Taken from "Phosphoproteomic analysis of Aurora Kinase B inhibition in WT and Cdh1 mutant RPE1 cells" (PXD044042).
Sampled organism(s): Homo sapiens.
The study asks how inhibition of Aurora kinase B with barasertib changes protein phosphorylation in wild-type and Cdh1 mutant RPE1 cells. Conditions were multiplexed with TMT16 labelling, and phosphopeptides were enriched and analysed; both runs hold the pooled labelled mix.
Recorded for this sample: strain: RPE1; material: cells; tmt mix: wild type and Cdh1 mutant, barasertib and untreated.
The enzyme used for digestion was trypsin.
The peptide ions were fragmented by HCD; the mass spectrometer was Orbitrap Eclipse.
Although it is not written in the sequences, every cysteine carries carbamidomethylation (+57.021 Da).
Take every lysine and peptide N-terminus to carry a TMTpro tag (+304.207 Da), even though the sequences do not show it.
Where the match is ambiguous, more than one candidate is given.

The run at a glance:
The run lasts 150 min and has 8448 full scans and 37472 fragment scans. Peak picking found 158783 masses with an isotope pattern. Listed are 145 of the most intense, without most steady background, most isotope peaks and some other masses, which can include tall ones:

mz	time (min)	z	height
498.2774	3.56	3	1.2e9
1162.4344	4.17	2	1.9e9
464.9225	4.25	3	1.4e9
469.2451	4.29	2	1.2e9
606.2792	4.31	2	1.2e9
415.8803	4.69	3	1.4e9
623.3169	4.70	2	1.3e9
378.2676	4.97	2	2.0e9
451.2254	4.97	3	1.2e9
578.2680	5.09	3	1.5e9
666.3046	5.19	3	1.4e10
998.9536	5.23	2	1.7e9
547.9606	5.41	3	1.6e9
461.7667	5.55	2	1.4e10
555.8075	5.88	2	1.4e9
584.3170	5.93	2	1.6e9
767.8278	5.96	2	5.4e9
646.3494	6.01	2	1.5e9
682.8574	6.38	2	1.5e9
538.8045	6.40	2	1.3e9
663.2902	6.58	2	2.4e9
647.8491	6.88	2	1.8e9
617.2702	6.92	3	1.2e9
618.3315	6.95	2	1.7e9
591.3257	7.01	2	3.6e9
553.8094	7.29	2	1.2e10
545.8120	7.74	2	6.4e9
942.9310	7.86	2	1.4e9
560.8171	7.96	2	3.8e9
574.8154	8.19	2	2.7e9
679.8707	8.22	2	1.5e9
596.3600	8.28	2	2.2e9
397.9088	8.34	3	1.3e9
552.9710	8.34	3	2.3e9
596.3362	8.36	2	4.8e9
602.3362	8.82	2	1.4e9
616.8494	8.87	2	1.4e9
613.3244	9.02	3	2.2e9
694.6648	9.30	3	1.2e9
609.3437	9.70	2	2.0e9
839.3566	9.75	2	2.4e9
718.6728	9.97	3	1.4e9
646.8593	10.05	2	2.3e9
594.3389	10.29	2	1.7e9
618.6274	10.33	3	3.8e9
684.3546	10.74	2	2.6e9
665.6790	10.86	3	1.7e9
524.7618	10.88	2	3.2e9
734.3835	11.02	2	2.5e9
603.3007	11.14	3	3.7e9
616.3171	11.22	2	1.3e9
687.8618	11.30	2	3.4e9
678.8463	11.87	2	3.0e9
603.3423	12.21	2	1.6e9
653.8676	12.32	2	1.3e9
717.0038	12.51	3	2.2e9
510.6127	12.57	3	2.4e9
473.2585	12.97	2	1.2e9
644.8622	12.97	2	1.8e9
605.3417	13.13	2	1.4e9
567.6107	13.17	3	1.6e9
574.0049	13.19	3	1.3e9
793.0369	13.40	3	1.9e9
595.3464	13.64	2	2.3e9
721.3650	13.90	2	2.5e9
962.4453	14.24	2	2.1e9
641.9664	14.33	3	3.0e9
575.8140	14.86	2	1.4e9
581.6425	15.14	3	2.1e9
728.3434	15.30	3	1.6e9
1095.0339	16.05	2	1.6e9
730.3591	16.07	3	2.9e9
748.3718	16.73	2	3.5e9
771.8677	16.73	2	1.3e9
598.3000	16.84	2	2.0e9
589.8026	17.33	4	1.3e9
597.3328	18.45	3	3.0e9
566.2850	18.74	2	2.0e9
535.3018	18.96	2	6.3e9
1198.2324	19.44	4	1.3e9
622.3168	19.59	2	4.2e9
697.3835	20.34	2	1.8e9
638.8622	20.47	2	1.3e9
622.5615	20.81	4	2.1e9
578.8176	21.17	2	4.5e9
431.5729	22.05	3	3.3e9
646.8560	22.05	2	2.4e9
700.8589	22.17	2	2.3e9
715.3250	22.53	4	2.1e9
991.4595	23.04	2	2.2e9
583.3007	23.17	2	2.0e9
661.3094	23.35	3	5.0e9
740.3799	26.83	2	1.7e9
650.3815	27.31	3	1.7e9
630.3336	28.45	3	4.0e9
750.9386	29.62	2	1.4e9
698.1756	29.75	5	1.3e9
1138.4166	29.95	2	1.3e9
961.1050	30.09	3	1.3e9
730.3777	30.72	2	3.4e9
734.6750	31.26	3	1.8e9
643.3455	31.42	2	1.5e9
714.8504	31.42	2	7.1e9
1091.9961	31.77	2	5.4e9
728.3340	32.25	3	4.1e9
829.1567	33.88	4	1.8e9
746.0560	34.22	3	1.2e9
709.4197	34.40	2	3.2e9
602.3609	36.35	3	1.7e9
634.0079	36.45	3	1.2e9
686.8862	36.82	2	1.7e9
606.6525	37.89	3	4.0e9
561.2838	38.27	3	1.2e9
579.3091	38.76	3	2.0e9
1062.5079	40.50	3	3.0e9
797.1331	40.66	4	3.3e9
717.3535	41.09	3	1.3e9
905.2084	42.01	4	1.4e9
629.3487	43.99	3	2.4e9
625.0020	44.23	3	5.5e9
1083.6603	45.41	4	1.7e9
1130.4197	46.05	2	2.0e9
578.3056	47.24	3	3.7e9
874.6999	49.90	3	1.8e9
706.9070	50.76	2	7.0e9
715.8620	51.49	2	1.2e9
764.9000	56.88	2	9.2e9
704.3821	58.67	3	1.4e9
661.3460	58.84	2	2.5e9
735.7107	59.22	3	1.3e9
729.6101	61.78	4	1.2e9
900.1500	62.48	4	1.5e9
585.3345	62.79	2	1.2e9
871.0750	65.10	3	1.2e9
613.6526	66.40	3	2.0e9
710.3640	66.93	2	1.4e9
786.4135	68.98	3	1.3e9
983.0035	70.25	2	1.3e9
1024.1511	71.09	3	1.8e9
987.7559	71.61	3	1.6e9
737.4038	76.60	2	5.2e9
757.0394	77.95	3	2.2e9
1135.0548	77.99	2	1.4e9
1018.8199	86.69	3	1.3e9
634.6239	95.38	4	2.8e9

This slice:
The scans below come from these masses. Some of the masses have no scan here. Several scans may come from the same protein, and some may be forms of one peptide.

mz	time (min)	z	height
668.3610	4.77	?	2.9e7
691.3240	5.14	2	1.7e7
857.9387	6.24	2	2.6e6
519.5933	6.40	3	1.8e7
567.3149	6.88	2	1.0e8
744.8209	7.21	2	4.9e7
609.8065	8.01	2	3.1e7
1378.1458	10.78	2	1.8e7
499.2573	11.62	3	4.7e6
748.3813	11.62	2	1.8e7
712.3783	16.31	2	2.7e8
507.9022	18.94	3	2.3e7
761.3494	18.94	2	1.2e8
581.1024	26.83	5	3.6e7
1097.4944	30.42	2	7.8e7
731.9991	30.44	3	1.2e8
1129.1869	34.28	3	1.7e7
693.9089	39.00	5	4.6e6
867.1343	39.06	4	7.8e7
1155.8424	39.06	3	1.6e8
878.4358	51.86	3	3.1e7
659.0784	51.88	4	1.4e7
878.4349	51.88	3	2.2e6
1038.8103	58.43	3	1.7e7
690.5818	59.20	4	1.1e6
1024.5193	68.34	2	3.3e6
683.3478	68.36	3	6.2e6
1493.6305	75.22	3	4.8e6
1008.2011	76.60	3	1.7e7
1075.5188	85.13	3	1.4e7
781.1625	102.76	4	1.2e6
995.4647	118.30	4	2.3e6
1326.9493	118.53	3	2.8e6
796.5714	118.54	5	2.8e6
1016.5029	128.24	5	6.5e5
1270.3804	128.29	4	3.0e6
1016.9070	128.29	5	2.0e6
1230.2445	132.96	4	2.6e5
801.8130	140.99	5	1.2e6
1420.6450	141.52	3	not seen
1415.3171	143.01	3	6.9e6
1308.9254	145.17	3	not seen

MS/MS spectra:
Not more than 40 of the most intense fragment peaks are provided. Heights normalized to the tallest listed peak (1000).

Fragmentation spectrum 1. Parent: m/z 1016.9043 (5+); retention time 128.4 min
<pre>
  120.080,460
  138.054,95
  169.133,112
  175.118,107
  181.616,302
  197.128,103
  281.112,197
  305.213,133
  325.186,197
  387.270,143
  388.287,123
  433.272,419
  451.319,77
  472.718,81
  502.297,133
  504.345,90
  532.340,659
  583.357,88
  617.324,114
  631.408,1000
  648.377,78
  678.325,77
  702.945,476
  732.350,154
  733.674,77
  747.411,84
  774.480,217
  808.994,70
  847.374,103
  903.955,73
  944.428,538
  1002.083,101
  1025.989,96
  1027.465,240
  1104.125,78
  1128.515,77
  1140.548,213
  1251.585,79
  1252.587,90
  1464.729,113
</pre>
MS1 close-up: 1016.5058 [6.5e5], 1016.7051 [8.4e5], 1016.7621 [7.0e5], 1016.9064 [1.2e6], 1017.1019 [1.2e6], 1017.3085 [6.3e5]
Suggested sequence: QVVPPFKPNISGEFGLDNFDSQFTN[+0.9840]EPVQLT[+79.9663]PDDDDIVR via the M+1 peak
Estimated confidence: 0.65
Also possible: QVVPPFKPN[+0.9840]ISGEFGLDNFDSQFTNEPVQLT[+79.9663]PDDDDIVR via the M+1 peak, probability 0.15
Fragment matches (best match): 120.08 = imm. F, 169.13 = internal VP-CO, 175.12 = y1, 197.13 = internal VP, 305.21 = intact tag, 325.19 = internal PNI, 387.27 = y3, 433.27 = b1, 472.72 = y8 2+, 502.30 = y4, 504.35 = a2, 532.34 = b2, 617.32 = y5, 631.41 = b3, 702.95 = b7 2+, 732.35 = y6, 774.48 = internal PPFK, 847.37 = y7, 944.43 = y8, 1027.47 = y9-H3PO4, 1140.55 = y10-H3PO4, 1464.73 = y13-H3PO4

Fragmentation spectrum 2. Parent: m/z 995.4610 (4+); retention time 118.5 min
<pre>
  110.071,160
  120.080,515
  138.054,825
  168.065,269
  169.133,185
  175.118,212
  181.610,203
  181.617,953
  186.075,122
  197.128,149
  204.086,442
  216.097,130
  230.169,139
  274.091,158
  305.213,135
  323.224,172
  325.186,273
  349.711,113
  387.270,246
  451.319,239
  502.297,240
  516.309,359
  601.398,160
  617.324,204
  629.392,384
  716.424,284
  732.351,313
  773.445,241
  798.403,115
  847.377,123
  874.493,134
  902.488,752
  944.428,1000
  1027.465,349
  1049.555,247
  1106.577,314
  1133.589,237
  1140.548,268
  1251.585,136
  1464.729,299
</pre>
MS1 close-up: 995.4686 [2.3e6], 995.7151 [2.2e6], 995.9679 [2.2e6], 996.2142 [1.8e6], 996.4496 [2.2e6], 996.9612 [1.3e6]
Suggested sequence: PNISGEFGLDNFDSQFTNEPVQLT[+79.9663]PDDDDIVR
Estimated confidence: 0.99
Fragment matches: 120.08 = imm. F, 169.13 = internal PV-CO, 175.12 = y1, 197.13 = internal PV, 216.10 = internal SQ, 305.21 = intact tag, 325.19 = internal PVQ, 387.27 = y3, 502.30 = y4, 516.31 = b2, 601.40 = a3, 617.32 = y5, 629.39 = b3, 716.42 = b4, 732.35 = y6, 773.45 = b5, 847.38 = y7, 874.49 = a6, 902.49 = b6, 944.43 = y8, 1027.47 = y17 2+, 1049.56 = b7, 1106.58 = b8, 1140.55 = y10-H3PO4, 1464.73 = y13-H3PO4

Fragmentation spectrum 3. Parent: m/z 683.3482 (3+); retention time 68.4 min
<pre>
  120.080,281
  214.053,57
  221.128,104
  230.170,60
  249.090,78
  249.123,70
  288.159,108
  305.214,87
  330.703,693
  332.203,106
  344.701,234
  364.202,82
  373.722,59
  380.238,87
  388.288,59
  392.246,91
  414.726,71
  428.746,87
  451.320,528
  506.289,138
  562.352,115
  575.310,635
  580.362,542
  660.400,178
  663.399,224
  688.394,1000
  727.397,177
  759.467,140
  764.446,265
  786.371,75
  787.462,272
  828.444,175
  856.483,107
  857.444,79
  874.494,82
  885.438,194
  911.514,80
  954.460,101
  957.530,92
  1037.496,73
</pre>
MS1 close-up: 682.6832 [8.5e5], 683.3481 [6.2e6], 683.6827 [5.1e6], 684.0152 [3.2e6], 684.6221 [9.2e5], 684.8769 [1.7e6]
Suggested sequence: SNS[+79.9663]LVSTFTM[+15.9949]EK
Estimated confidence: 0.99
Fragment matches: 120.08 = imm. F, 221.13 = internal TF-CO, 249.09 = internal TM[+15.9949], 249.12 = internal TF, 305.21 = intact tag, 332.20 = y3-CH4SO 2+, 364.20 = y3 2+, 392.25 = b1, 414.73 = y4 2+, 451.32 = y1, 506.29 = b2, 562.35 = y2-H2O, 575.31 = b3-H3PO4, 580.36 = y2, 663.40 = y3-CH4SO, 688.39 = b4-H3PO4, 727.40 = y3, 764.45 = y4-CH4SO, 786.37 = b4, 787.46 = b5-H3PO4, 828.44 = y4, 857.44 = a5, 874.49 = b6-H3PO4, 885.44 = b5, 911.51 = y5-CH4SO, 954.46 = b6-H2O

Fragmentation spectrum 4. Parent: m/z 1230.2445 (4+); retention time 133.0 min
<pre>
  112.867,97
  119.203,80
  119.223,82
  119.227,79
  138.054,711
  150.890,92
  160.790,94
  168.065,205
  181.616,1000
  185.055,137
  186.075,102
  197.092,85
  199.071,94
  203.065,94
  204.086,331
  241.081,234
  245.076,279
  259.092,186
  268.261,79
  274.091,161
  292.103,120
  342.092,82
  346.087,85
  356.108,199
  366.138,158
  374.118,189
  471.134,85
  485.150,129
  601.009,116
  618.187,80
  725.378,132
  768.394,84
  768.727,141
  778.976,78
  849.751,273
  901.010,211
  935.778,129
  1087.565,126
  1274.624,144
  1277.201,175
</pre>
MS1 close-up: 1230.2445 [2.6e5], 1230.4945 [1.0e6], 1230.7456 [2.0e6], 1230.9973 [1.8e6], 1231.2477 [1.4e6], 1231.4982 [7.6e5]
Suggested sequence: no confident match

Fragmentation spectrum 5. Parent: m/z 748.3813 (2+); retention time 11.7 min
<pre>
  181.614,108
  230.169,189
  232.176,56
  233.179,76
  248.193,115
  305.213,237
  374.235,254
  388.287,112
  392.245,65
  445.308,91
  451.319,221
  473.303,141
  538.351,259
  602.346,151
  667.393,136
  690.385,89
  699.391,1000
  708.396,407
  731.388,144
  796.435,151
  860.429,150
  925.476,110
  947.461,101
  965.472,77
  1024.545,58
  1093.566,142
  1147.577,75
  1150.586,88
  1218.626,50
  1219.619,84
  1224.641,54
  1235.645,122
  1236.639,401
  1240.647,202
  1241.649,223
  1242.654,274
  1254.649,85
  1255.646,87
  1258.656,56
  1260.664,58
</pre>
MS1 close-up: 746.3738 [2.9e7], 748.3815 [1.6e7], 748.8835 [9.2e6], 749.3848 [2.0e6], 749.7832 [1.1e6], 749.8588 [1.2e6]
Suggested sequence: S[+79.9663]VEEESK
Estimated confidence: 0.99
Fragment matches: 305.21 = intact tag, 451.32 = y1, 473.30 = b2-H3PO4, 538.35 = y2, 602.35 = b3-H3PO4, 667.39 = y3, 699.39 = p-H3PO4 2+, 731.39 = b4-H3PO4, 796.44 = y4, 860.43 = b5-H3PO4, 925.48 = y5, 947.46 = b6-H3PO4, 1024.55 = y6

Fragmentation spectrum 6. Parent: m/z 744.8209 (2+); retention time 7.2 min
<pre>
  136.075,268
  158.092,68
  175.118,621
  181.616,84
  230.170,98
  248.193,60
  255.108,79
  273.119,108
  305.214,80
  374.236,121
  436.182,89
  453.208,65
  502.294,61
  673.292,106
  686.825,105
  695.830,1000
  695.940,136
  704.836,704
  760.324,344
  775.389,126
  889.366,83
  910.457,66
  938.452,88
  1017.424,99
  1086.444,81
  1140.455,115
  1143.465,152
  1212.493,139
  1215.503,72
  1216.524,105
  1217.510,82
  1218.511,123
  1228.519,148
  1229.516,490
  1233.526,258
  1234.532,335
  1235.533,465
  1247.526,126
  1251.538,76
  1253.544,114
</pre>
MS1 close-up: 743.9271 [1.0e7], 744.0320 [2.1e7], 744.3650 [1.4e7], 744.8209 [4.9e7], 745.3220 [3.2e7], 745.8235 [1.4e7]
Suggested sequence: S[+79.9663]QESGYYDR
Estimated confidence: 0.99
Fragment matches: 136.08 = imm. Y, 158.09 = y1-NH3, 175.12 = y1, 273.12 = y2-NH3, 305.21 = intact tag, 436.18 = y3-NH3, 453.21 = y3, 502.29 = b2-H3PO4, 673.29 = y5, 695.83 = p-H3PO4 2+, 760.32 = y6, 775.39 = b5-H3PO4, 889.37 = y7, 938.45 = b6-H3PO4, 1017.42 = y8

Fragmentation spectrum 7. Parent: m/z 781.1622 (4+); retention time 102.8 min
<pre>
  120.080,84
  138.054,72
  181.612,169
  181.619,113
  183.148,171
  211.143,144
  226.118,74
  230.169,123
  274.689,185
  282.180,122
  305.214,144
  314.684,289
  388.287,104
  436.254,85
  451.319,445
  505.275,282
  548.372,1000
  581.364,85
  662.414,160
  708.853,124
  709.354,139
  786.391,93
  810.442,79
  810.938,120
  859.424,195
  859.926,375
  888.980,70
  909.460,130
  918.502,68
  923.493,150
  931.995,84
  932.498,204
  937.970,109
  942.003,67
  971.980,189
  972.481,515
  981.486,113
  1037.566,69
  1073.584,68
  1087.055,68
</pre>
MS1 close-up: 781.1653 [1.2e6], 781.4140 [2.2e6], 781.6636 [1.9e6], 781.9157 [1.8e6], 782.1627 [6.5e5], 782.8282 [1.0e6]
Suggested sequence: no peptide assigned

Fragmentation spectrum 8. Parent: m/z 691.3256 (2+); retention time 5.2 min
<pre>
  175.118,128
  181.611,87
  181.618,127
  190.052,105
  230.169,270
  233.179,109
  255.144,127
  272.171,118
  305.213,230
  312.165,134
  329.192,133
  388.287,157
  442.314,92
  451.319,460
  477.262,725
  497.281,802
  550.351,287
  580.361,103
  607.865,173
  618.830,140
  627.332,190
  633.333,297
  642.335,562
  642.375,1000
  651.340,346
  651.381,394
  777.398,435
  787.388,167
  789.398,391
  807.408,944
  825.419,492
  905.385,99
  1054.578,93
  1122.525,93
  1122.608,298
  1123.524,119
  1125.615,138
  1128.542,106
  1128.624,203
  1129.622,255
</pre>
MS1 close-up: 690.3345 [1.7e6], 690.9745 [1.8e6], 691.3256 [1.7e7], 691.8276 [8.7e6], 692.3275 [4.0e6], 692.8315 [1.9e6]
Suggested sequence: GDPGSS[+79.9663]PAGPR
Estimated confidence: 0.85
Also possible: GDPGS[+79.9663]SPAGPR, probability 0.15
The site of the modification is ambiguous.
Fragment matches (best match): 175.12 = y1, 255.14 = y2-NH3, 272.17 = y2, 305.21 = intact tag, 312.17 = y3-NH3, 329.19 = y3, 477.26 = b2, 497.28 = y5, 642.34 = p-H3PO4 2+, 787.39 = b6-H3PO4, 807.41 = y9-H3PO4, 905.39 = y9

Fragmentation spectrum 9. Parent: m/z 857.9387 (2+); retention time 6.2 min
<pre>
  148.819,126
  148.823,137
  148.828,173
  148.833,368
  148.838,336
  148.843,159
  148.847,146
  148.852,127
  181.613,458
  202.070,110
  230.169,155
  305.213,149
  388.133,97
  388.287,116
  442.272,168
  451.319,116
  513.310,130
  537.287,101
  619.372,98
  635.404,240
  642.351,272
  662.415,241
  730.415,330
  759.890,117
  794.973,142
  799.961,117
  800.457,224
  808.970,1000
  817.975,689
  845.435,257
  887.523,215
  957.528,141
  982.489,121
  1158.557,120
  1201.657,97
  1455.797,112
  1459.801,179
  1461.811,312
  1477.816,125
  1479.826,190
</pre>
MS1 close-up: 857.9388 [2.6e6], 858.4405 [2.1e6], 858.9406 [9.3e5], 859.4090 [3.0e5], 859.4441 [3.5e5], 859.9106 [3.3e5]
Suggested sequence: HAEPSSS[+79.9663]PSK
Estimated confidence: 0.60
Also possible: HAEPS[+79.9663]SSPSK, probability 0.15; HAEPSS[+79.9663]SPSK, probability 0.10
The site of the modification is ambiguous.
Fragment matches (best match): 305.21 = intact tag, 442.27 = b1, 451.32 = y1, 513.31 = b2, 635.40 = y3, 642.35 = b3, 982.49 = b7-H3PO4

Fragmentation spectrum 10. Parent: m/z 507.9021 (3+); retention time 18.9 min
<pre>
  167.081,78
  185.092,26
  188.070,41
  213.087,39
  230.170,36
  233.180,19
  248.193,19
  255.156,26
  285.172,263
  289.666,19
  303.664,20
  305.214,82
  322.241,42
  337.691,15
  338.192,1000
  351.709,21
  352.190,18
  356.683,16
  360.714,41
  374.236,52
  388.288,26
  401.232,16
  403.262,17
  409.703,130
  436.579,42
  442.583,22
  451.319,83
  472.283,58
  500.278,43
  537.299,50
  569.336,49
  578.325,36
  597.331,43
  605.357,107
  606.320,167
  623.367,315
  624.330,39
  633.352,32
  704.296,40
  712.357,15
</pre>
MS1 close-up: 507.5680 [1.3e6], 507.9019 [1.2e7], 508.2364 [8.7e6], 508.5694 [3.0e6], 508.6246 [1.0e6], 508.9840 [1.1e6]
Suggested sequence: S[+79.9663]YS[+79.9663]PDGK
Estimated confidence: 0.95
Fragment matches: 305.21 = intact tag, 351.71 = y4-H2O 2+, 360.71 = y4 2+, 451.32 = y1, 537.30 = b2-H3PO4, 605.36 = y3-H2O, 623.37 = y3, 704.30 = b3-H3PO4

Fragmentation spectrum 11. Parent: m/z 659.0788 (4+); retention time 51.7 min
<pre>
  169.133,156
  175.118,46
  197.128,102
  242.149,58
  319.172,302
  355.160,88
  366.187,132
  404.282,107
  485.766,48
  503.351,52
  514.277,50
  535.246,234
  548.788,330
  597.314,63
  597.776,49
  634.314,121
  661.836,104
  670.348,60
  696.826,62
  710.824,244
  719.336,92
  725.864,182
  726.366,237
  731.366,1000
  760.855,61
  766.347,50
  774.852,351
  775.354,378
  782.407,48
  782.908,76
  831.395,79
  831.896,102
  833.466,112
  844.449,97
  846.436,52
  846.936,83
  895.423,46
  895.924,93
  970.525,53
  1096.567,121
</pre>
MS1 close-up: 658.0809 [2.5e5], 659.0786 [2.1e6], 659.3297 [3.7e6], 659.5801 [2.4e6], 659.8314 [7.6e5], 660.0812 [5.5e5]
Suggested sequence: VVNTDHGS[+79.9663]PEQLQIPVTDSGR
Estimated confidence: 0.99
Fragment matches: 169.13 = internal PV-CO, 175.12 = y1, 197.13 = internal PV, 242.15 = internal QL, 319.17 = y3, 355.16 = internal PEQ, 366.19 = y7 2+, 404.28 = b1, 485.77 = b6 2+, 503.35 = b2, 514.28 = b7 2+, 535.25 = y5, 548.79 = b8-H3PO4 2+, 597.31 = b9-H3PO4 2+, 597.78 = b8 2+, 634.31 = y6, 661.84 = b10-H3PO4 2+, 710.82 = b10 2+, 725.86 = b11-H3PO4 2+, 726.37 = b11-H3PO4 2+ isotope, 731.37 = y7, 774.85 = b11 2+, 775.35 = b11 2+ isotope, 782.41 = b12-H3PO4 2+, 782.91 = b12-H3PO4 2+ isotope, 831.40 = b12 2+, 831.90 = b12 2+ isotope, 833.47 = b5, 844.45 = y8, 846.44 = b13-H3PO4 2+, 846.94 = b13-H3PO4 2+ isotope, 895.42 = b13 2+, 895.92 = b13 2+ isotope, 970.53 = b6, 1096.57 = b8-H3PO4

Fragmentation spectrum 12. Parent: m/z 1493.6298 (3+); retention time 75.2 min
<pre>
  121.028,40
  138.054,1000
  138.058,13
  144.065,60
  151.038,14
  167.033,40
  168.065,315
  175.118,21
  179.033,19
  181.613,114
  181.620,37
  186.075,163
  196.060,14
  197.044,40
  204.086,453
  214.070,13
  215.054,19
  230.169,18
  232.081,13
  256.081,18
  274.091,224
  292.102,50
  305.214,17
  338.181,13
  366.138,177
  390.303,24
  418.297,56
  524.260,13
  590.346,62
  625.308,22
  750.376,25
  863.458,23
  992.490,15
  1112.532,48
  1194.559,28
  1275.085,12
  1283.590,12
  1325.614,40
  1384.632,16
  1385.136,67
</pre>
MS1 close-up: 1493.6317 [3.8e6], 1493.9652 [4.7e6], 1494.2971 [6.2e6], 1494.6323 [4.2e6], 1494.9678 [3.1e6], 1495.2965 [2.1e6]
Suggested sequence: no confident match

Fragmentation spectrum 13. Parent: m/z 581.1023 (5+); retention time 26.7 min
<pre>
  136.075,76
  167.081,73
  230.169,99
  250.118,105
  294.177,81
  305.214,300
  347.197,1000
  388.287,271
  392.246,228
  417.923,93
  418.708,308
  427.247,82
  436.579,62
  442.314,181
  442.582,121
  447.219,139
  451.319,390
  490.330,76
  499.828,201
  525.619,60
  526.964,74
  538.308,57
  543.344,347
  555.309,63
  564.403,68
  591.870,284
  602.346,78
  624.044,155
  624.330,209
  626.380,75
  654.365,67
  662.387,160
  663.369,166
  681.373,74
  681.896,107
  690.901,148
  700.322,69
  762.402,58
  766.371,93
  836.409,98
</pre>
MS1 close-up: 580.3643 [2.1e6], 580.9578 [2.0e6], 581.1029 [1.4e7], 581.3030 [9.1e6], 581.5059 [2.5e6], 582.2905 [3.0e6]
Suggested sequence: SYS[+79.9663]PDGKES[+79.9663]PSDKK
Estimated confidence: 0.99
Fragment matches: 136.08 = imm. Y, 305.21 = intact tag, 392.25 = b1, 442.31 = y2 2+, 451.32 = y1, 499.83 = y3 2+, 543.34 = y4 2+, 555.31 = b2, 591.87 = y5 2+, 624.33 = b3-H3PO4, 626.38 = y6-H3PO4 2+, 663.37 = b7-H3PO4 2+, 690.90 = y7-H3PO4 2+, 836.41 = b5-H3PO4

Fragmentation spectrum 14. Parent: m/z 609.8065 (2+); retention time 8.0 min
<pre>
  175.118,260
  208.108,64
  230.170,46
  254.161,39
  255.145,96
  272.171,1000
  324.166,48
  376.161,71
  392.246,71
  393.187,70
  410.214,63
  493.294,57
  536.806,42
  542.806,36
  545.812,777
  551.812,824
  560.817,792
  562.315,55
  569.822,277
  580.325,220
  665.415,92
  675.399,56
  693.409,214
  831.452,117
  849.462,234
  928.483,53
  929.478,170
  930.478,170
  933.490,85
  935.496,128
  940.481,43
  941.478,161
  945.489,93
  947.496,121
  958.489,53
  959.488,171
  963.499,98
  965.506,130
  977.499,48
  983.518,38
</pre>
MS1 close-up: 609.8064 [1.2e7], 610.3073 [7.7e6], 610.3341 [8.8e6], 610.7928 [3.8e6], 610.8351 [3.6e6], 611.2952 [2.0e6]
Suggested sequence: STSLSS[+79.9663]PR
Estimated confidence: 0.95
Fragment matches: 175.12 = y1, 254.16 = y2-H2O, 255.15 = y2-NH3, 272.17 = y2, 392.25 = b1, 493.29 = b2, 560.82 = p-H3PO4 2+, 562.32 = b3-H2O, 580.33 = b3, 665.42 = a4, 675.40 = b4-H2O, 693.41 = b4, 849.46 = b6-H3PO4

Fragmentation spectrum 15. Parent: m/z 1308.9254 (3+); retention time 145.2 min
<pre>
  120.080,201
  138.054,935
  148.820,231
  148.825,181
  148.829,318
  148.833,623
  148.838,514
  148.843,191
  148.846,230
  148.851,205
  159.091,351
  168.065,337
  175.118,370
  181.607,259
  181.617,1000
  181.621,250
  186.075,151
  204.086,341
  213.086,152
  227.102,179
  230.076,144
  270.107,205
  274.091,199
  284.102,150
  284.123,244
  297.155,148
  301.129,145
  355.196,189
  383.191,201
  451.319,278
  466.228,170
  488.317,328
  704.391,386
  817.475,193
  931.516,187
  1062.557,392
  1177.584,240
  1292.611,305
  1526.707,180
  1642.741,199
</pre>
Suggested sequence: DGMEPEGVIES[+79.9663]NWNEIVDSFDDMNLSESLLR
Estimated confidence: 0.85
Fragment matches: 120.08 = imm. F, 159.09 = imm. W, 175.12 = y1, 284.12 = internal PEG, 383.19 = internal PEGV, 488.32 = y4, 704.39 = y6, 817.48 = y7, 931.52 = y8, 1062.56 = y9, 1177.58 = y10, 1292.61 = y11, 1526.71 = y13

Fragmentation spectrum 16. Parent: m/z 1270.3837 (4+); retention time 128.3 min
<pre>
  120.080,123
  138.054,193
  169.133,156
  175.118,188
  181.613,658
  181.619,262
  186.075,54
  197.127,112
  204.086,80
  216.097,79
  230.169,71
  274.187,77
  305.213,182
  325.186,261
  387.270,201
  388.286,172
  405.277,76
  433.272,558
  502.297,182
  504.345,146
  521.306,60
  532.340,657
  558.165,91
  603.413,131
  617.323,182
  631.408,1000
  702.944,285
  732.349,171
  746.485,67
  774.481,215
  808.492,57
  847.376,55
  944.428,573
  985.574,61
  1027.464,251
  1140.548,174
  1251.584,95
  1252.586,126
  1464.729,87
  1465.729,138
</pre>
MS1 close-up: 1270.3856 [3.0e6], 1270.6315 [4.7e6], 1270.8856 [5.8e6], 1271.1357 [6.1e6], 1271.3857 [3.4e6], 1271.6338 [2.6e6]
Relative to scan 2, the neutral mass is about 1099.69 Da heavier. Shared peaks include scan 2's y1, y3, y4, y5, y6, y7, y8 and y17 2+.
Suggested sequence: QVVPPFKPNISGEFGLDNFDSQFTNEPVQLT[+79.9663]PDDDDIVR
Estimated confidence: 0.90
Fragment matches: 120.08 = imm. F, 169.13 = internal VP-CO, 175.12 = y1, 197.13 = internal VP, 216.10 = internal SQ, 274.19 = y2, 305.21 = intact tag, 325.19 = internal PNI, 387.27 = y3, 405.28 = a1, 433.27 = b1, 502.30 = y4, 504.35 = a2, 532.34 = b2, 558.17 = internal PDDDD, 603.41 = a3, 617.32 = y5, 631.41 = b3, 702.94 = b7 2+, 732.35 = y6, 774.48 = internal PPFK, 808.49 = b9 2+, 847.38 = y7, 944.43 = y8, 985.57 = internal PPFKPN, 1027.46 = y17 2+, 1140.55 = y10-H3PO4, 1464.73 = y13-H3PO4, 1465.73 = y13-H3PO4 isotope

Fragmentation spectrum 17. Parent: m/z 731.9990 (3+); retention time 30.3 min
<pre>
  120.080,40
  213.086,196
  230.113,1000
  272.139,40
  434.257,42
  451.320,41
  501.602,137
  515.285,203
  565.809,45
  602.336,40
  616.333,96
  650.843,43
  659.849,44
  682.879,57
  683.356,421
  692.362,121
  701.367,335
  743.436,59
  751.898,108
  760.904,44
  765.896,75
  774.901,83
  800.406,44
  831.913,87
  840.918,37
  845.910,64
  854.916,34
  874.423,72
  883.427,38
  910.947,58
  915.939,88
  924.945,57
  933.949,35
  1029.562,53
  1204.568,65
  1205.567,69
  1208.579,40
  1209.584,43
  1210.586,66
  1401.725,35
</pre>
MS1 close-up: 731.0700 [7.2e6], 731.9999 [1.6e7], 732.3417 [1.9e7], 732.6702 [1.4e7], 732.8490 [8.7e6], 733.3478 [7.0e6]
Suggested sequence: EGLRPGDTTS[+79.9663]TFCGTPN
Estimated confidence: 0.55
Also possible: EGLRPGDTTST[+79.9663]FCGTPN, probability 0.35
The site of the modification is ambiguous.
Fragment matches (best match): 120.08 = imm. F, 213.09 = y2-NH3, 230.11 = y2, 434.26 = b1, 515.29 = b7 2+, 565.81 = b8 2+, 616.33 = b9 2+, 650.84 = b10-H3PO4 2+, 701.37 = b11-H3PO4 2+, 743.44 = b4-NH3, 774.90 = b12-H3PO4 2+, 854.92 = b13-H3PO4 2+, 883.43 = b14-H3PO4 2+, 933.95 = b15-H3PO4 2+, 1029.56 = b7, 1401.73 = b11-H3PO4

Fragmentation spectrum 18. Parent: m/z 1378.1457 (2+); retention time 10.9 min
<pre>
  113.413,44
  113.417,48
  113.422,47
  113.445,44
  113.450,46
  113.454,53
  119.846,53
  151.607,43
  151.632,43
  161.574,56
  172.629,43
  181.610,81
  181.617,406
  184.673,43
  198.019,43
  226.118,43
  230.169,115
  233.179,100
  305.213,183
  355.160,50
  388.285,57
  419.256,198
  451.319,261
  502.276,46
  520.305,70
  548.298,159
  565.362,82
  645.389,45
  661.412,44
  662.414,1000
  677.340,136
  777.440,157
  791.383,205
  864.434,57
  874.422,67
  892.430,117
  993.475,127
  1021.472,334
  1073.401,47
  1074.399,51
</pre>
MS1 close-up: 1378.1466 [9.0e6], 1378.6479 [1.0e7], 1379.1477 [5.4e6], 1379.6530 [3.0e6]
Suggested sequence: NEENTEPGAESSENADDPNK
Estimated confidence: 0.99
Fragment matches: 226.12 = internal PGA, 305.21 = intact tag, 355.16 = internal EPGA, 419.26 = b1, 451.32 = y1, 520.31 = a2, 548.30 = b2, 565.36 = y2, 645.39 = y3-NH3, 662.41 = y3, 677.34 = b3, 777.44 = y4, 791.38 = b4, 864.43 = a5, 874.42 = b5-H2O, 892.43 = b5, 993.48 = a6, 1021.47 = b6

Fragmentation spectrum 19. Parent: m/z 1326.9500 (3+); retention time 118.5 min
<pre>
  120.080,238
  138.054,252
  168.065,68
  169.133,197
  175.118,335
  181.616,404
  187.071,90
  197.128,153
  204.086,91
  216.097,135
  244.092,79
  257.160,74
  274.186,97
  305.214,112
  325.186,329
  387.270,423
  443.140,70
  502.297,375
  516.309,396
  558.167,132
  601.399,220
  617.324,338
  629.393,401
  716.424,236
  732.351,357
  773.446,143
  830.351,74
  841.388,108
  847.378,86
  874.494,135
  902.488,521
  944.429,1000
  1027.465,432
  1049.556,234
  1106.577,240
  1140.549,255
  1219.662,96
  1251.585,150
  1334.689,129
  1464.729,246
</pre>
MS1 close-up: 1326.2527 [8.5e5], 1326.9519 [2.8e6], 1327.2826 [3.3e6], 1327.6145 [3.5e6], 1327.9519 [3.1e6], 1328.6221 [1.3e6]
Same neutral mass as scan 2, in a different charge state and at about the same time. Recurring here: scan 2's y1, y3, y4, y5, y6, y7, y8 and y17 2+.
Suggested sequence: PNISGEFGLDNFDSQFTNEPVQLT[+79.9663]PDDDDIVR
Estimated confidence: 0.99
Fragment matches: 120.08 = imm. F, 169.13 = internal PV-CO, 175.12 = y1, 187.07 = internal GE, 197.13 = internal PV, 216.10 = internal SQ, 244.09 = internal NE, 257.16 = y2-NH3, 274.19 = y2, 305.21 = intact tag, 325.19 = internal PVQ, 387.27 = y3, 443.14 = internal PDDD, 502.30 = y4, 516.31 = b2, 558.17 = internal PDDDD, 601.40 = a3, 617.32 = y5, 629.39 = b3, 716.42 = b4, 732.35 = y6, 773.45 = b5, 830.35 = y7-NH3, 847.38 = y7, 874.49 = a6, 902.49 = b6, 944.43 = y8, 1027.47 = y17 2+, 1049.56 = b7, 1106.58 = b8, 1140.55 = y10-H3PO4, 1219.66 = b9, 1334.69 = b10, 1464.73 = y13-H3PO4

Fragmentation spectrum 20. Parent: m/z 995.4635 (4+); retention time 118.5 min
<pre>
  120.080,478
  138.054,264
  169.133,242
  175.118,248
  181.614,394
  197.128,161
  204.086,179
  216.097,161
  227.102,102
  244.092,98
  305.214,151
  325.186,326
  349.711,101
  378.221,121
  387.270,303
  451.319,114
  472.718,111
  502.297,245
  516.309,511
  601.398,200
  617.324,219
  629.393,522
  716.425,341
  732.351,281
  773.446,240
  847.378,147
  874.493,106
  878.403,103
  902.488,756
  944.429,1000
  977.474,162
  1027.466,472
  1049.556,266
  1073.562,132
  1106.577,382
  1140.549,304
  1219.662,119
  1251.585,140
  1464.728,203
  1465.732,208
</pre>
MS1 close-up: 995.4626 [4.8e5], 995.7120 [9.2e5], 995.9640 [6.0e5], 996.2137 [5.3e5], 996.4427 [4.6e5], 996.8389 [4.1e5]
The same neutral mass as scan 19, at another charge and at about the same time. Recurring here: that scan's y1, y3, y4, y5, y6, y7, y8 and y17 2+.
Suggested sequence: PNISGEFGLDNFDSQFTNEPVQLT[+79.9663]PDDDDIVR
Estimated confidence: 0.99
Fragment matches: 120.08 = imm. F, 169.13 = internal PV-CO, 175.12 = y1, 197.13 = internal PV, 216.10 = internal SQ, 227.10 = internal EP, 244.09 = internal NE, 305.21 = intact tag, 325.19 = internal PVQ, 387.27 = y3, 472.72 = y8 2+, 502.30 = y4, 516.31 = b2, 601.40 = a3, 617.32 = y5, 629.39 = b3, 716.43 = b4, 732.35 = y6, 773.45 = b5, 847.38 = y7, 874.49 = a6, 902.49 = b6, 944.43 = y8, 1027.47 = y17 2+, 1049.56 = b7, 1106.58 = b8, 1140.55 = y10-H3PO4, 1219.66 = b9, 1464.73 = y13-H3PO4, 1465.73 = y13-H3PO4 isotope

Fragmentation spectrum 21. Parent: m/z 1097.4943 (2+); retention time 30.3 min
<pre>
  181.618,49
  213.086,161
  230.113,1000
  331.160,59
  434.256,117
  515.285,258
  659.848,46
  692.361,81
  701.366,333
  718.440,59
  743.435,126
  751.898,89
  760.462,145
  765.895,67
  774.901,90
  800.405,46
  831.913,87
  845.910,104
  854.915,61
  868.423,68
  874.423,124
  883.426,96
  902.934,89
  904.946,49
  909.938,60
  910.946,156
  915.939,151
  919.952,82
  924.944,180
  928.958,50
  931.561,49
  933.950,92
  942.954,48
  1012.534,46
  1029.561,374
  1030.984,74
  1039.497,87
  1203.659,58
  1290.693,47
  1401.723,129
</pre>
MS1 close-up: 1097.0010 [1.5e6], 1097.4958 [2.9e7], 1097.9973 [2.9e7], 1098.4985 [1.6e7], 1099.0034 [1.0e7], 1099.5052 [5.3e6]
Suggested sequence: EGLRPGDTTST[+79.9663]FCGTPN
Estimated confidence: 0.75
Also possible: EGLRPGDTTS[+79.9663]TFCGTPN, probability 0.15; EGLRPGDTT[+79.9663]STFCGTPN, probability 0.05
The site of the modification is ambiguous.
Fragment matches (best match): 213.09 = y2-NH3, 230.11 = y2, 331.16 = y3, 434.26 = b1, 659.85 = b10 2+, 701.37 = b11-H3PO4 2+, 743.44 = b4-NH3, 760.46 = b4, 774.90 = b12-H3PO4 2+, 854.92 = b13-H3PO4 2+, 883.43 = b14-H3PO4 2+, 933.95 = b15-H3PO4 2+, 1012.53 = b7-NH3, 1029.56 = b7, 1401.72 = b11-H3PO4

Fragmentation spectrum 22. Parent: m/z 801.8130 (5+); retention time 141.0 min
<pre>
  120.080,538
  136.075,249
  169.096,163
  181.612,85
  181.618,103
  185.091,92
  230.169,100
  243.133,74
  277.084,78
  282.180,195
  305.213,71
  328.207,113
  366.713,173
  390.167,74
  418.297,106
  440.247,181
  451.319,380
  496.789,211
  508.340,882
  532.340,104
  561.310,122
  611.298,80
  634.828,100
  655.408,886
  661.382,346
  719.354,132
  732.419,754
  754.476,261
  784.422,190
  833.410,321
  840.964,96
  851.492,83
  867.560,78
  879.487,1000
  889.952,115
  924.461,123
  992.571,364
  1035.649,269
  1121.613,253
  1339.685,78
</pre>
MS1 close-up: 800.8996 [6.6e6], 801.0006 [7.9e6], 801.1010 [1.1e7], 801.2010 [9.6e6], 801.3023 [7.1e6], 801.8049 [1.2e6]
Suggested sequence: INEAFIEM[+15.9949]ATTEDAQAAVDYYTTTPALVFGK
Estimated confidence: 0.90
Fragment matches: 120.08 = imm. F, 136.08 = imm. Y, 169.10 = internal PA, 243.13 = internal IE, 277.08 = internal EM[+15.9949], 282.18 = internal PAL, 305.21 = intact tag, 328.21 = y3 2+, 390.17 = internal IEM[+15.9949], 418.30 = b1, 451.32 = y1, 508.34 = y2, 532.34 = b2, 655.41 = y3, 661.38 = b3, 732.42 = b4, 754.48 = y4, 851.49 = a5, 867.56 = y5, 879.49 = b5, 992.57 = b6, 1035.65 = y7, 1121.61 = b7, 1339.69 = b9

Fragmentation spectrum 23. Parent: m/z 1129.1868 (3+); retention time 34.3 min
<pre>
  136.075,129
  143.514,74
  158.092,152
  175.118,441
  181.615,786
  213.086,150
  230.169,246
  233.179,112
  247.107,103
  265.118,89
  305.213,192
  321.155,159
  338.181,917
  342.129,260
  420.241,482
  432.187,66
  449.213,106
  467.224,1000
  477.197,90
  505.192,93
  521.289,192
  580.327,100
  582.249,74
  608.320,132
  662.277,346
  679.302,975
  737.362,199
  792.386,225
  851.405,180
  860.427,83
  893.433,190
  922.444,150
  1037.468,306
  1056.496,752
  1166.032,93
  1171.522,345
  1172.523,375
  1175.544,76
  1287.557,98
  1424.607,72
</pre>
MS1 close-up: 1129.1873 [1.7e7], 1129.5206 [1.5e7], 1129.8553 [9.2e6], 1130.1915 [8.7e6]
Suggested sequence: DTSENADGQSDENKDDYTIPDEYR
Estimated confidence: 0.99
Fragment matches: 136.08 = imm. Y, 158.09 = y1-NH3, 175.12 = y1, 213.09 = internal PD, 247.11 = internal YT-H2O, 265.12 = internal YT, 305.21 = intact tag, 321.16 = y2-NH3, 338.18 = y2, 342.13 = internal PDE, 420.24 = b1, 449.21 = y3-H2O, 467.22 = y3, 505.19 = internal PDEY, 521.29 = b2, 580.33 = a3, 582.25 = y4, 608.32 = b3, 662.28 = y5-NH3, 679.30 = y5, 737.36 = b4, 792.39 = y6, 851.41 = b5, 893.43 = y7, 922.44 = b6, 1037.47 = b7, 1056.50 = y8, 1166.03 = y17-H2O 2+, 1171.52 = y9, 1172.52 = y9 isotope, 1424.61 = b11

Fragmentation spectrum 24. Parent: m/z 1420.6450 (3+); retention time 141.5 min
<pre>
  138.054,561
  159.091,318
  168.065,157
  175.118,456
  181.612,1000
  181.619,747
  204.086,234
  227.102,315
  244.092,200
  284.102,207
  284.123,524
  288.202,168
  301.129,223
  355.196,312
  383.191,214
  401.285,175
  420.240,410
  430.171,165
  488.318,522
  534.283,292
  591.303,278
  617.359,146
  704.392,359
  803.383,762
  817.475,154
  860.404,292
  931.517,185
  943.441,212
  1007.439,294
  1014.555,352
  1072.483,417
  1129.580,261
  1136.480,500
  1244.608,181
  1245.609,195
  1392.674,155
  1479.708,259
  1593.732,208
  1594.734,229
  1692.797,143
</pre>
Relative to scan 15, the neutral mass is about 335.16 Da heavier. Recurring here: that scan's y1, y4, y6, y7 and y8.
Suggested sequence: DNGPDGM[+15.9949]EPEGVIESNWNEIVDSFDDM[+15.9949]NLSESLLR
Estimated confidence: 0.90
Fragment matches: 159.09 = imm. W, 175.12 = y1, 227.10 = internal EP, 244.09 = internal NE, 284.12 = internal PEG, 288.20 = y2, 301.13 = internal NW, 383.19 = internal PEGV, 401.29 = y3, 420.24 = b1, 430.17 = internal WNE, 488.32 = y4, 534.28 = b2, 591.30 = b3, 617.36 = y5, 704.39 = y6, 803.38 = b5, 817.48 = y7, 860.40 = b6, 931.52 = y8, 943.44 = b7-CH4SO, 1007.44 = b7, 1014.56 = y9-CH4SO, 1072.48 = b8-CH4SO, 1129.58 = y10-CH4SO, 1136.48 = b8, 1244.61 = y11-CH4SO, 1245.61 = y11-CH4SO isotope, 1593.73 = y14-CH4SO, 1594.73 = y14-CH4SO isotope, 1692.80 = y15-CH4SO

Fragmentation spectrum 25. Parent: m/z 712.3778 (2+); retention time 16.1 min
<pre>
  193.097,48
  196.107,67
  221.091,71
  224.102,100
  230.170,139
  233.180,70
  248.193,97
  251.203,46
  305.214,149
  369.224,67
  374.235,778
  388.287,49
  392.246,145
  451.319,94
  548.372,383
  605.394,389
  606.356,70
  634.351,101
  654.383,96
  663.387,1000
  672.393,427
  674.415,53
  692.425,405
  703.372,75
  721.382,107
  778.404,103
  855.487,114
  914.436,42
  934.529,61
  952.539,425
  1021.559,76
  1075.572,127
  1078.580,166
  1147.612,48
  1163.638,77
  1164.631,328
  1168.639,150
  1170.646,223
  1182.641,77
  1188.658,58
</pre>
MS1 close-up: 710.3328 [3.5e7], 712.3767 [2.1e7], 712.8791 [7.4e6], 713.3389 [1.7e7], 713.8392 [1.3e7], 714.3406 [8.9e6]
Suggested sequence: S[+79.9663]PYSGPK
Estimated confidence: 0.99
Fragment matches: 305.21 = intact tag, 451.32 = y1, 548.37 = y2, 605.39 = y3, 634.35 = b3-H3PO4, 663.39 = p-H3PO4 2+, 674.42 = y4-H2O, 692.43 = y4, 703.37 = p-H2O 2+, 721.38 = b4-H3PO4, 778.40 = b5-H3PO4, 855.49 = y5, 934.53 = y6-H2O, 952.54 = y6

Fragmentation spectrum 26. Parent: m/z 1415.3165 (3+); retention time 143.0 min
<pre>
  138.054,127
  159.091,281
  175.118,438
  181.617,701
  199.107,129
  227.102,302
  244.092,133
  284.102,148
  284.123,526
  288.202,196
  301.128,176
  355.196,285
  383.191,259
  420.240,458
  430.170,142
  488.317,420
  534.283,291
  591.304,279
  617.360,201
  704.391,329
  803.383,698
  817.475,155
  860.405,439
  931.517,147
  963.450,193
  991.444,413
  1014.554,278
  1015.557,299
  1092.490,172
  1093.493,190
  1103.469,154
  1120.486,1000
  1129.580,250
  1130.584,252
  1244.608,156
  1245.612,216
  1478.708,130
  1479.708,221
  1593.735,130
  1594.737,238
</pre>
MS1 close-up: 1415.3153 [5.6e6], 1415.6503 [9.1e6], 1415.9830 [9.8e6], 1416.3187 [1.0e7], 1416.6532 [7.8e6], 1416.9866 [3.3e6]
Relative to scan 24, this peptide measures about 15.99 Da lighter. Recurring here: scan 24's b6, y1, y2, y4, y5, y6, y7 and y8. Shifted by that mass: that scan's b7 to 991.44, b8 to 1120.49.
Suggested sequence: DNGPDGMEPEGVIESNWNEIVDSFDDM[+15.9949]NLSESLLR
Estimated confidence: 0.90
Fragment matches: 159.09 = imm. W, 175.12 = y1, 199.11 = internal EP-CO, 227.10 = internal EP, 244.09 = internal NE, 284.12 = internal PEG, 288.20 = y2, 301.13 = internal NW, 383.19 = internal PEGV, 420.24 = b1, 430.17 = internal WNE, 488.32 = y4, 534.28 = b2, 591.30 = b3, 617.36 = y5, 704.39 = y6, 803.38 = b5, 817.48 = y7, 860.41 = b6, 931.52 = y8, 963.45 = a7, 991.44 = b7, 1014.55 = y9-CH4SO, 1015.56 = y9-CH4SO isotope, 1092.49 = a8, 1093.49 = a8 isotope, 1103.47 = b8-NH3, 1120.49 = b8, 1129.58 = y10-CH4SO, 1130.58 = y10-CH4SO isotope, 1244.61 = y11-CH4SO, 1245.61 = y11-CH4SO isotope, 1478.71 = y13-CH4SO, 1479.71 = y13-CH4SO isotope, 1593.74 = y14-CH4SO, 1594.74 = y14-CH4SO isotope

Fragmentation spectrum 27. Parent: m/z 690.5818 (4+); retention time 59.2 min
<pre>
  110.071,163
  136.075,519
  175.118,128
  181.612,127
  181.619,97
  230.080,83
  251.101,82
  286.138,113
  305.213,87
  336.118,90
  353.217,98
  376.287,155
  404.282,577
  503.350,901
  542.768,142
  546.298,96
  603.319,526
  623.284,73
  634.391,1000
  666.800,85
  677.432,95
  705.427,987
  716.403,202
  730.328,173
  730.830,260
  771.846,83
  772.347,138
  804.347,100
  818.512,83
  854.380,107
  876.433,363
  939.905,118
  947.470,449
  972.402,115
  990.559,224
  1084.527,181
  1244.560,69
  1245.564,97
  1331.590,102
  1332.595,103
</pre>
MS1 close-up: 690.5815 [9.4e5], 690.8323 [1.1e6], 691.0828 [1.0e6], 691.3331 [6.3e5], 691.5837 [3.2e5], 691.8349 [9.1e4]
Suggested sequence: VVMALGDYM[+15.9949]GASCHACIGGTNVR
Estimated confidence: 0.99
Fragment matches: 110.07 = imm. H, 136.08 = imm. Y, 175.12 = y1, 286.14 = internal LGD, 305.21 = intact tag, 336.12 = internal GDY, 376.29 = a1, 404.28 = b1, 503.35 = b2, 542.77 = y10 2+, 546.30 = y5, 603.32 = y6, 634.39 = b3, 677.43 = a4, 705.43 = b4, 716.40 = y7, 730.33 = y14 2+, 730.83 = y14 2+ isotope, 818.51 = b5, 876.43 = y8, 947.47 = y9, 990.56 = b7, 1084.53 = y10, 1244.56 = y11, 1245.56 = y11 isotope, 1331.59 = y12, 1332.60 = y12 isotope

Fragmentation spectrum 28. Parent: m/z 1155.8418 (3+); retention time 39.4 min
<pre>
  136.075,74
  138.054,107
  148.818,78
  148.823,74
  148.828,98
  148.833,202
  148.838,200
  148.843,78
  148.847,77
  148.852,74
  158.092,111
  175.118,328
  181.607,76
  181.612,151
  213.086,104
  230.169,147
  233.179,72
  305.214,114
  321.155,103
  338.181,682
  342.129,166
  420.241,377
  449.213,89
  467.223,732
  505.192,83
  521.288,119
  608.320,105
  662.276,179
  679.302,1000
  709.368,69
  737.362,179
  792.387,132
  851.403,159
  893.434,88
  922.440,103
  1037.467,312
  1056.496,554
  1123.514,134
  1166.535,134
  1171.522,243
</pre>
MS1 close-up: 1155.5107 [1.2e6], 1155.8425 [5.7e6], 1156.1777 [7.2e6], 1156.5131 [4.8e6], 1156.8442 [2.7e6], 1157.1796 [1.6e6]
Compared with scan 23, this peptide measures about 79.97 Da heavier. The peaks in common include scan 23's y1, y2, y3, y5, y6, y7, y8 and y9.
Suggested sequence: DTSENADGQS[+79.9663]DENKDDYTIPDEYR
Estimated confidence: 0.99
Fragment matches: 136.08 = imm. Y, 158.09 = y1-NH3, 175.12 = y1, 213.09 = internal PD, 305.21 = intact tag, 321.16 = y2-NH3, 338.18 = y2, 342.13 = internal PDE, 420.24 = b1, 449.21 = y3-H2O, 467.22 = y3, 505.19 = internal PDEY, 521.29 = b2, 608.32 = b3, 662.28 = y5-NH3, 679.30 = y5, 709.37 = a4, 737.36 = b4, 792.39 = y6, 851.40 = b5, 893.43 = y7, 922.44 = b6, 1037.47 = b7, 1056.50 = y8, 1171.52 = y9

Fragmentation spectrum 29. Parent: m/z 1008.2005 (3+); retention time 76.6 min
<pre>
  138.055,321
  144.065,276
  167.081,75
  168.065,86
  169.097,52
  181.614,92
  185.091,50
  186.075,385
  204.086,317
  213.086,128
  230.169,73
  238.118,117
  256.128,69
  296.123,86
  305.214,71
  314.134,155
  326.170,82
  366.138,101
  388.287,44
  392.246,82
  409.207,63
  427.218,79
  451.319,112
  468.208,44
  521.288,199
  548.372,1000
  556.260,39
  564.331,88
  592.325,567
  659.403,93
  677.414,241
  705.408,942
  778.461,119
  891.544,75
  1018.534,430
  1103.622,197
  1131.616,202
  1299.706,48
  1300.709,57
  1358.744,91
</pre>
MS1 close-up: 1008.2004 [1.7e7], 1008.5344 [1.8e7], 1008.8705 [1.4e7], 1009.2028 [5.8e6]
Suggested sequence: no peptide assigned

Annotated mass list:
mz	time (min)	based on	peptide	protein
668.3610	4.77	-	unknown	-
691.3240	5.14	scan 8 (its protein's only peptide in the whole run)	GDPGSS[+79.9663]PAGPR (site uncertain)	CALCOCO1 (rests on one peptide)
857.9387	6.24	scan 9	HAEPSSS[+79.9663]PSK (site uncertain)	USP6NL
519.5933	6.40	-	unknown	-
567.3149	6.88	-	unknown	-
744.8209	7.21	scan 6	S[+79.9663]QESGYYDR	MATR3
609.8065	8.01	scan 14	STSLSS[+79.9663]PR	TOPORS
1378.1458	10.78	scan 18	NEENTEPGAESSENADDPNK	MATR3
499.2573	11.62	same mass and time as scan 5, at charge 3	S[+79.9663]VEEESK	USP6NL
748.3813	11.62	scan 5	S[+79.9663]VEEESK	USP6NL
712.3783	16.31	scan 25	S[+79.9663]PYSGPK	RBM39
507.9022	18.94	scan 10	S[+79.9663]YS[+79.9663]PDGK	MATR3
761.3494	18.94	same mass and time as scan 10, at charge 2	S[+79.9663]YS[+79.9663]PDGK	MATR3
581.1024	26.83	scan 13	SYS[+79.9663]PDGKES[+79.9663]PSDKK	MATR3
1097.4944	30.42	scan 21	EGLRPGDTTST[+79.9663]FCGTPN (site uncertain)	PRKCI
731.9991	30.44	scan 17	EGLRPGDTTS[+79.9663]TFCGTPN (site uncertain)	PRKCI
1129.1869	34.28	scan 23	DTSENADGQSDENKDDYTIPDEYR	MATR3
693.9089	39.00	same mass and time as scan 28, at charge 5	DTSENADGQS[+79.9663]DENKDDYTIPDEYR	MATR3
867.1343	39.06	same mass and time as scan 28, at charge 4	DTSENADGQS[+79.9663]DENKDDYTIPDEYR	MATR3
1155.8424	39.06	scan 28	DTSENADGQS[+79.9663]DENKDDYTIPDEYR	MATR3
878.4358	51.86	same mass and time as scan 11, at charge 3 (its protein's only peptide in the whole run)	VVNTDHGS[+79.9663]PEQLQIPVTDSGR	SDE2 (rests on one peptide)
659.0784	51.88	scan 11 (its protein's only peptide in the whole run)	VVNTDHGS[+79.9663]PEQLQIPVTDSGR	SDE2 (rests on one peptide)
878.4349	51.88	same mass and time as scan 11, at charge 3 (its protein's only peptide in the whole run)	VVNTDHGS[+79.9663]PEQLQIPVTDSGR	SDE2 (rests on one peptide)
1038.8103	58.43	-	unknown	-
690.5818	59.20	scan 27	VVMALGDYM[+15.9949]GASCHACIGGTNVR	EIF4A1
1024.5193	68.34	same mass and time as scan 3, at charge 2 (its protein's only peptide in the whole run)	SNS[+79.9663]LVSTFTM[+15.9949]EK	PLEKHA1 (rests on one peptide)
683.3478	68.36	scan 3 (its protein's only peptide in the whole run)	SNS[+79.9663]LVSTFTM[+15.9949]EK	PLEKHA1 (rests on one peptide)
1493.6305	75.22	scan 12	unknown	-
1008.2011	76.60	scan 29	unknown	-
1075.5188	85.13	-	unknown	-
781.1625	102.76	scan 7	unknown	-
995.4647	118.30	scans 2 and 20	PNISGEFGLDNFDSQFTNEPVQLT[+79.9663]PDDDDIVR	PRKCI
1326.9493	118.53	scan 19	PNISGEFGLDNFDSQFTNEPVQLT[+79.9663]PDDDDIVR	PRKCI
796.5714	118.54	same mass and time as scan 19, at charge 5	PNISGEFGLDNFDSQFTNEPVQLT[+79.9663]PDDDDIVR	PRKCI
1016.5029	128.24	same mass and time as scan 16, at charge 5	QVVPPFKPNISGEFGLDNFDSQFTNEPVQLT[+79.9663]PDDDDIVR	PRKCI
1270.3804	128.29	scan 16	QVVPPFKPNISGEFGLDNFDSQFTNEPVQLT[+79.9663]PDDDDIVR	PRKCI
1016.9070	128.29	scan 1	QVVPPFKPNISGEFGLDNFDSQFTN[+0.9840]EPVQLT[+79.9663]PDDDDIVR via the M+1 peak (uncertain)	PRKCI, if the peptide is right
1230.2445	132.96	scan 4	unknown	-
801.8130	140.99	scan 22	INEAFIEM[+15.9949]ATTEDAQAAVDYYTTTPALVFGK	MATR3
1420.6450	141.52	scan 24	DNGPDGM[+15.9949]EPEGVIESNWNEIVDSFDDM[+15.9949]NLSESLLR	EIF4A1
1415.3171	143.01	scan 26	DNGPDGMEPEGVIESNWNEIVDSFDDM[+15.9949]NLSESLLR	EIF4A1
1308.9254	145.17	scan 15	DGMEPEGVIES[+79.9663]NWNEIVDSFDDMNLSESLLR	EIF4A1

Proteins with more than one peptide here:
- Scans 2, 16, 17, 19, 20 and 21: 3 peptides of Protein kinase C iota type (PRKCI, P41743). These scans cover residues 402-418 and 534-572 of its 596 residues. Scan 1 may belong here too.
- Scans 5 and 9: 2 peptides of USP6 N-terminal-like protein (USP6NL, Q92738). These scans cover residues 435-441 and 589-598 of its 828 residues.
- Scans 6, 10, 13, 18, 22, 23 and 28: 6 peptides of Matrin-3 (MATR3, P43243). These scans cover residues 208-216, 434-464, 596-609 and 737-780 of its 847 residues.
- Scans 15, 24, 26 and 27: 3 peptides of Eukaryotic initiation factor 4A-I (EIF4A1, P60842). These scans cover residues 11-45 and 119-141 of its 406 residues.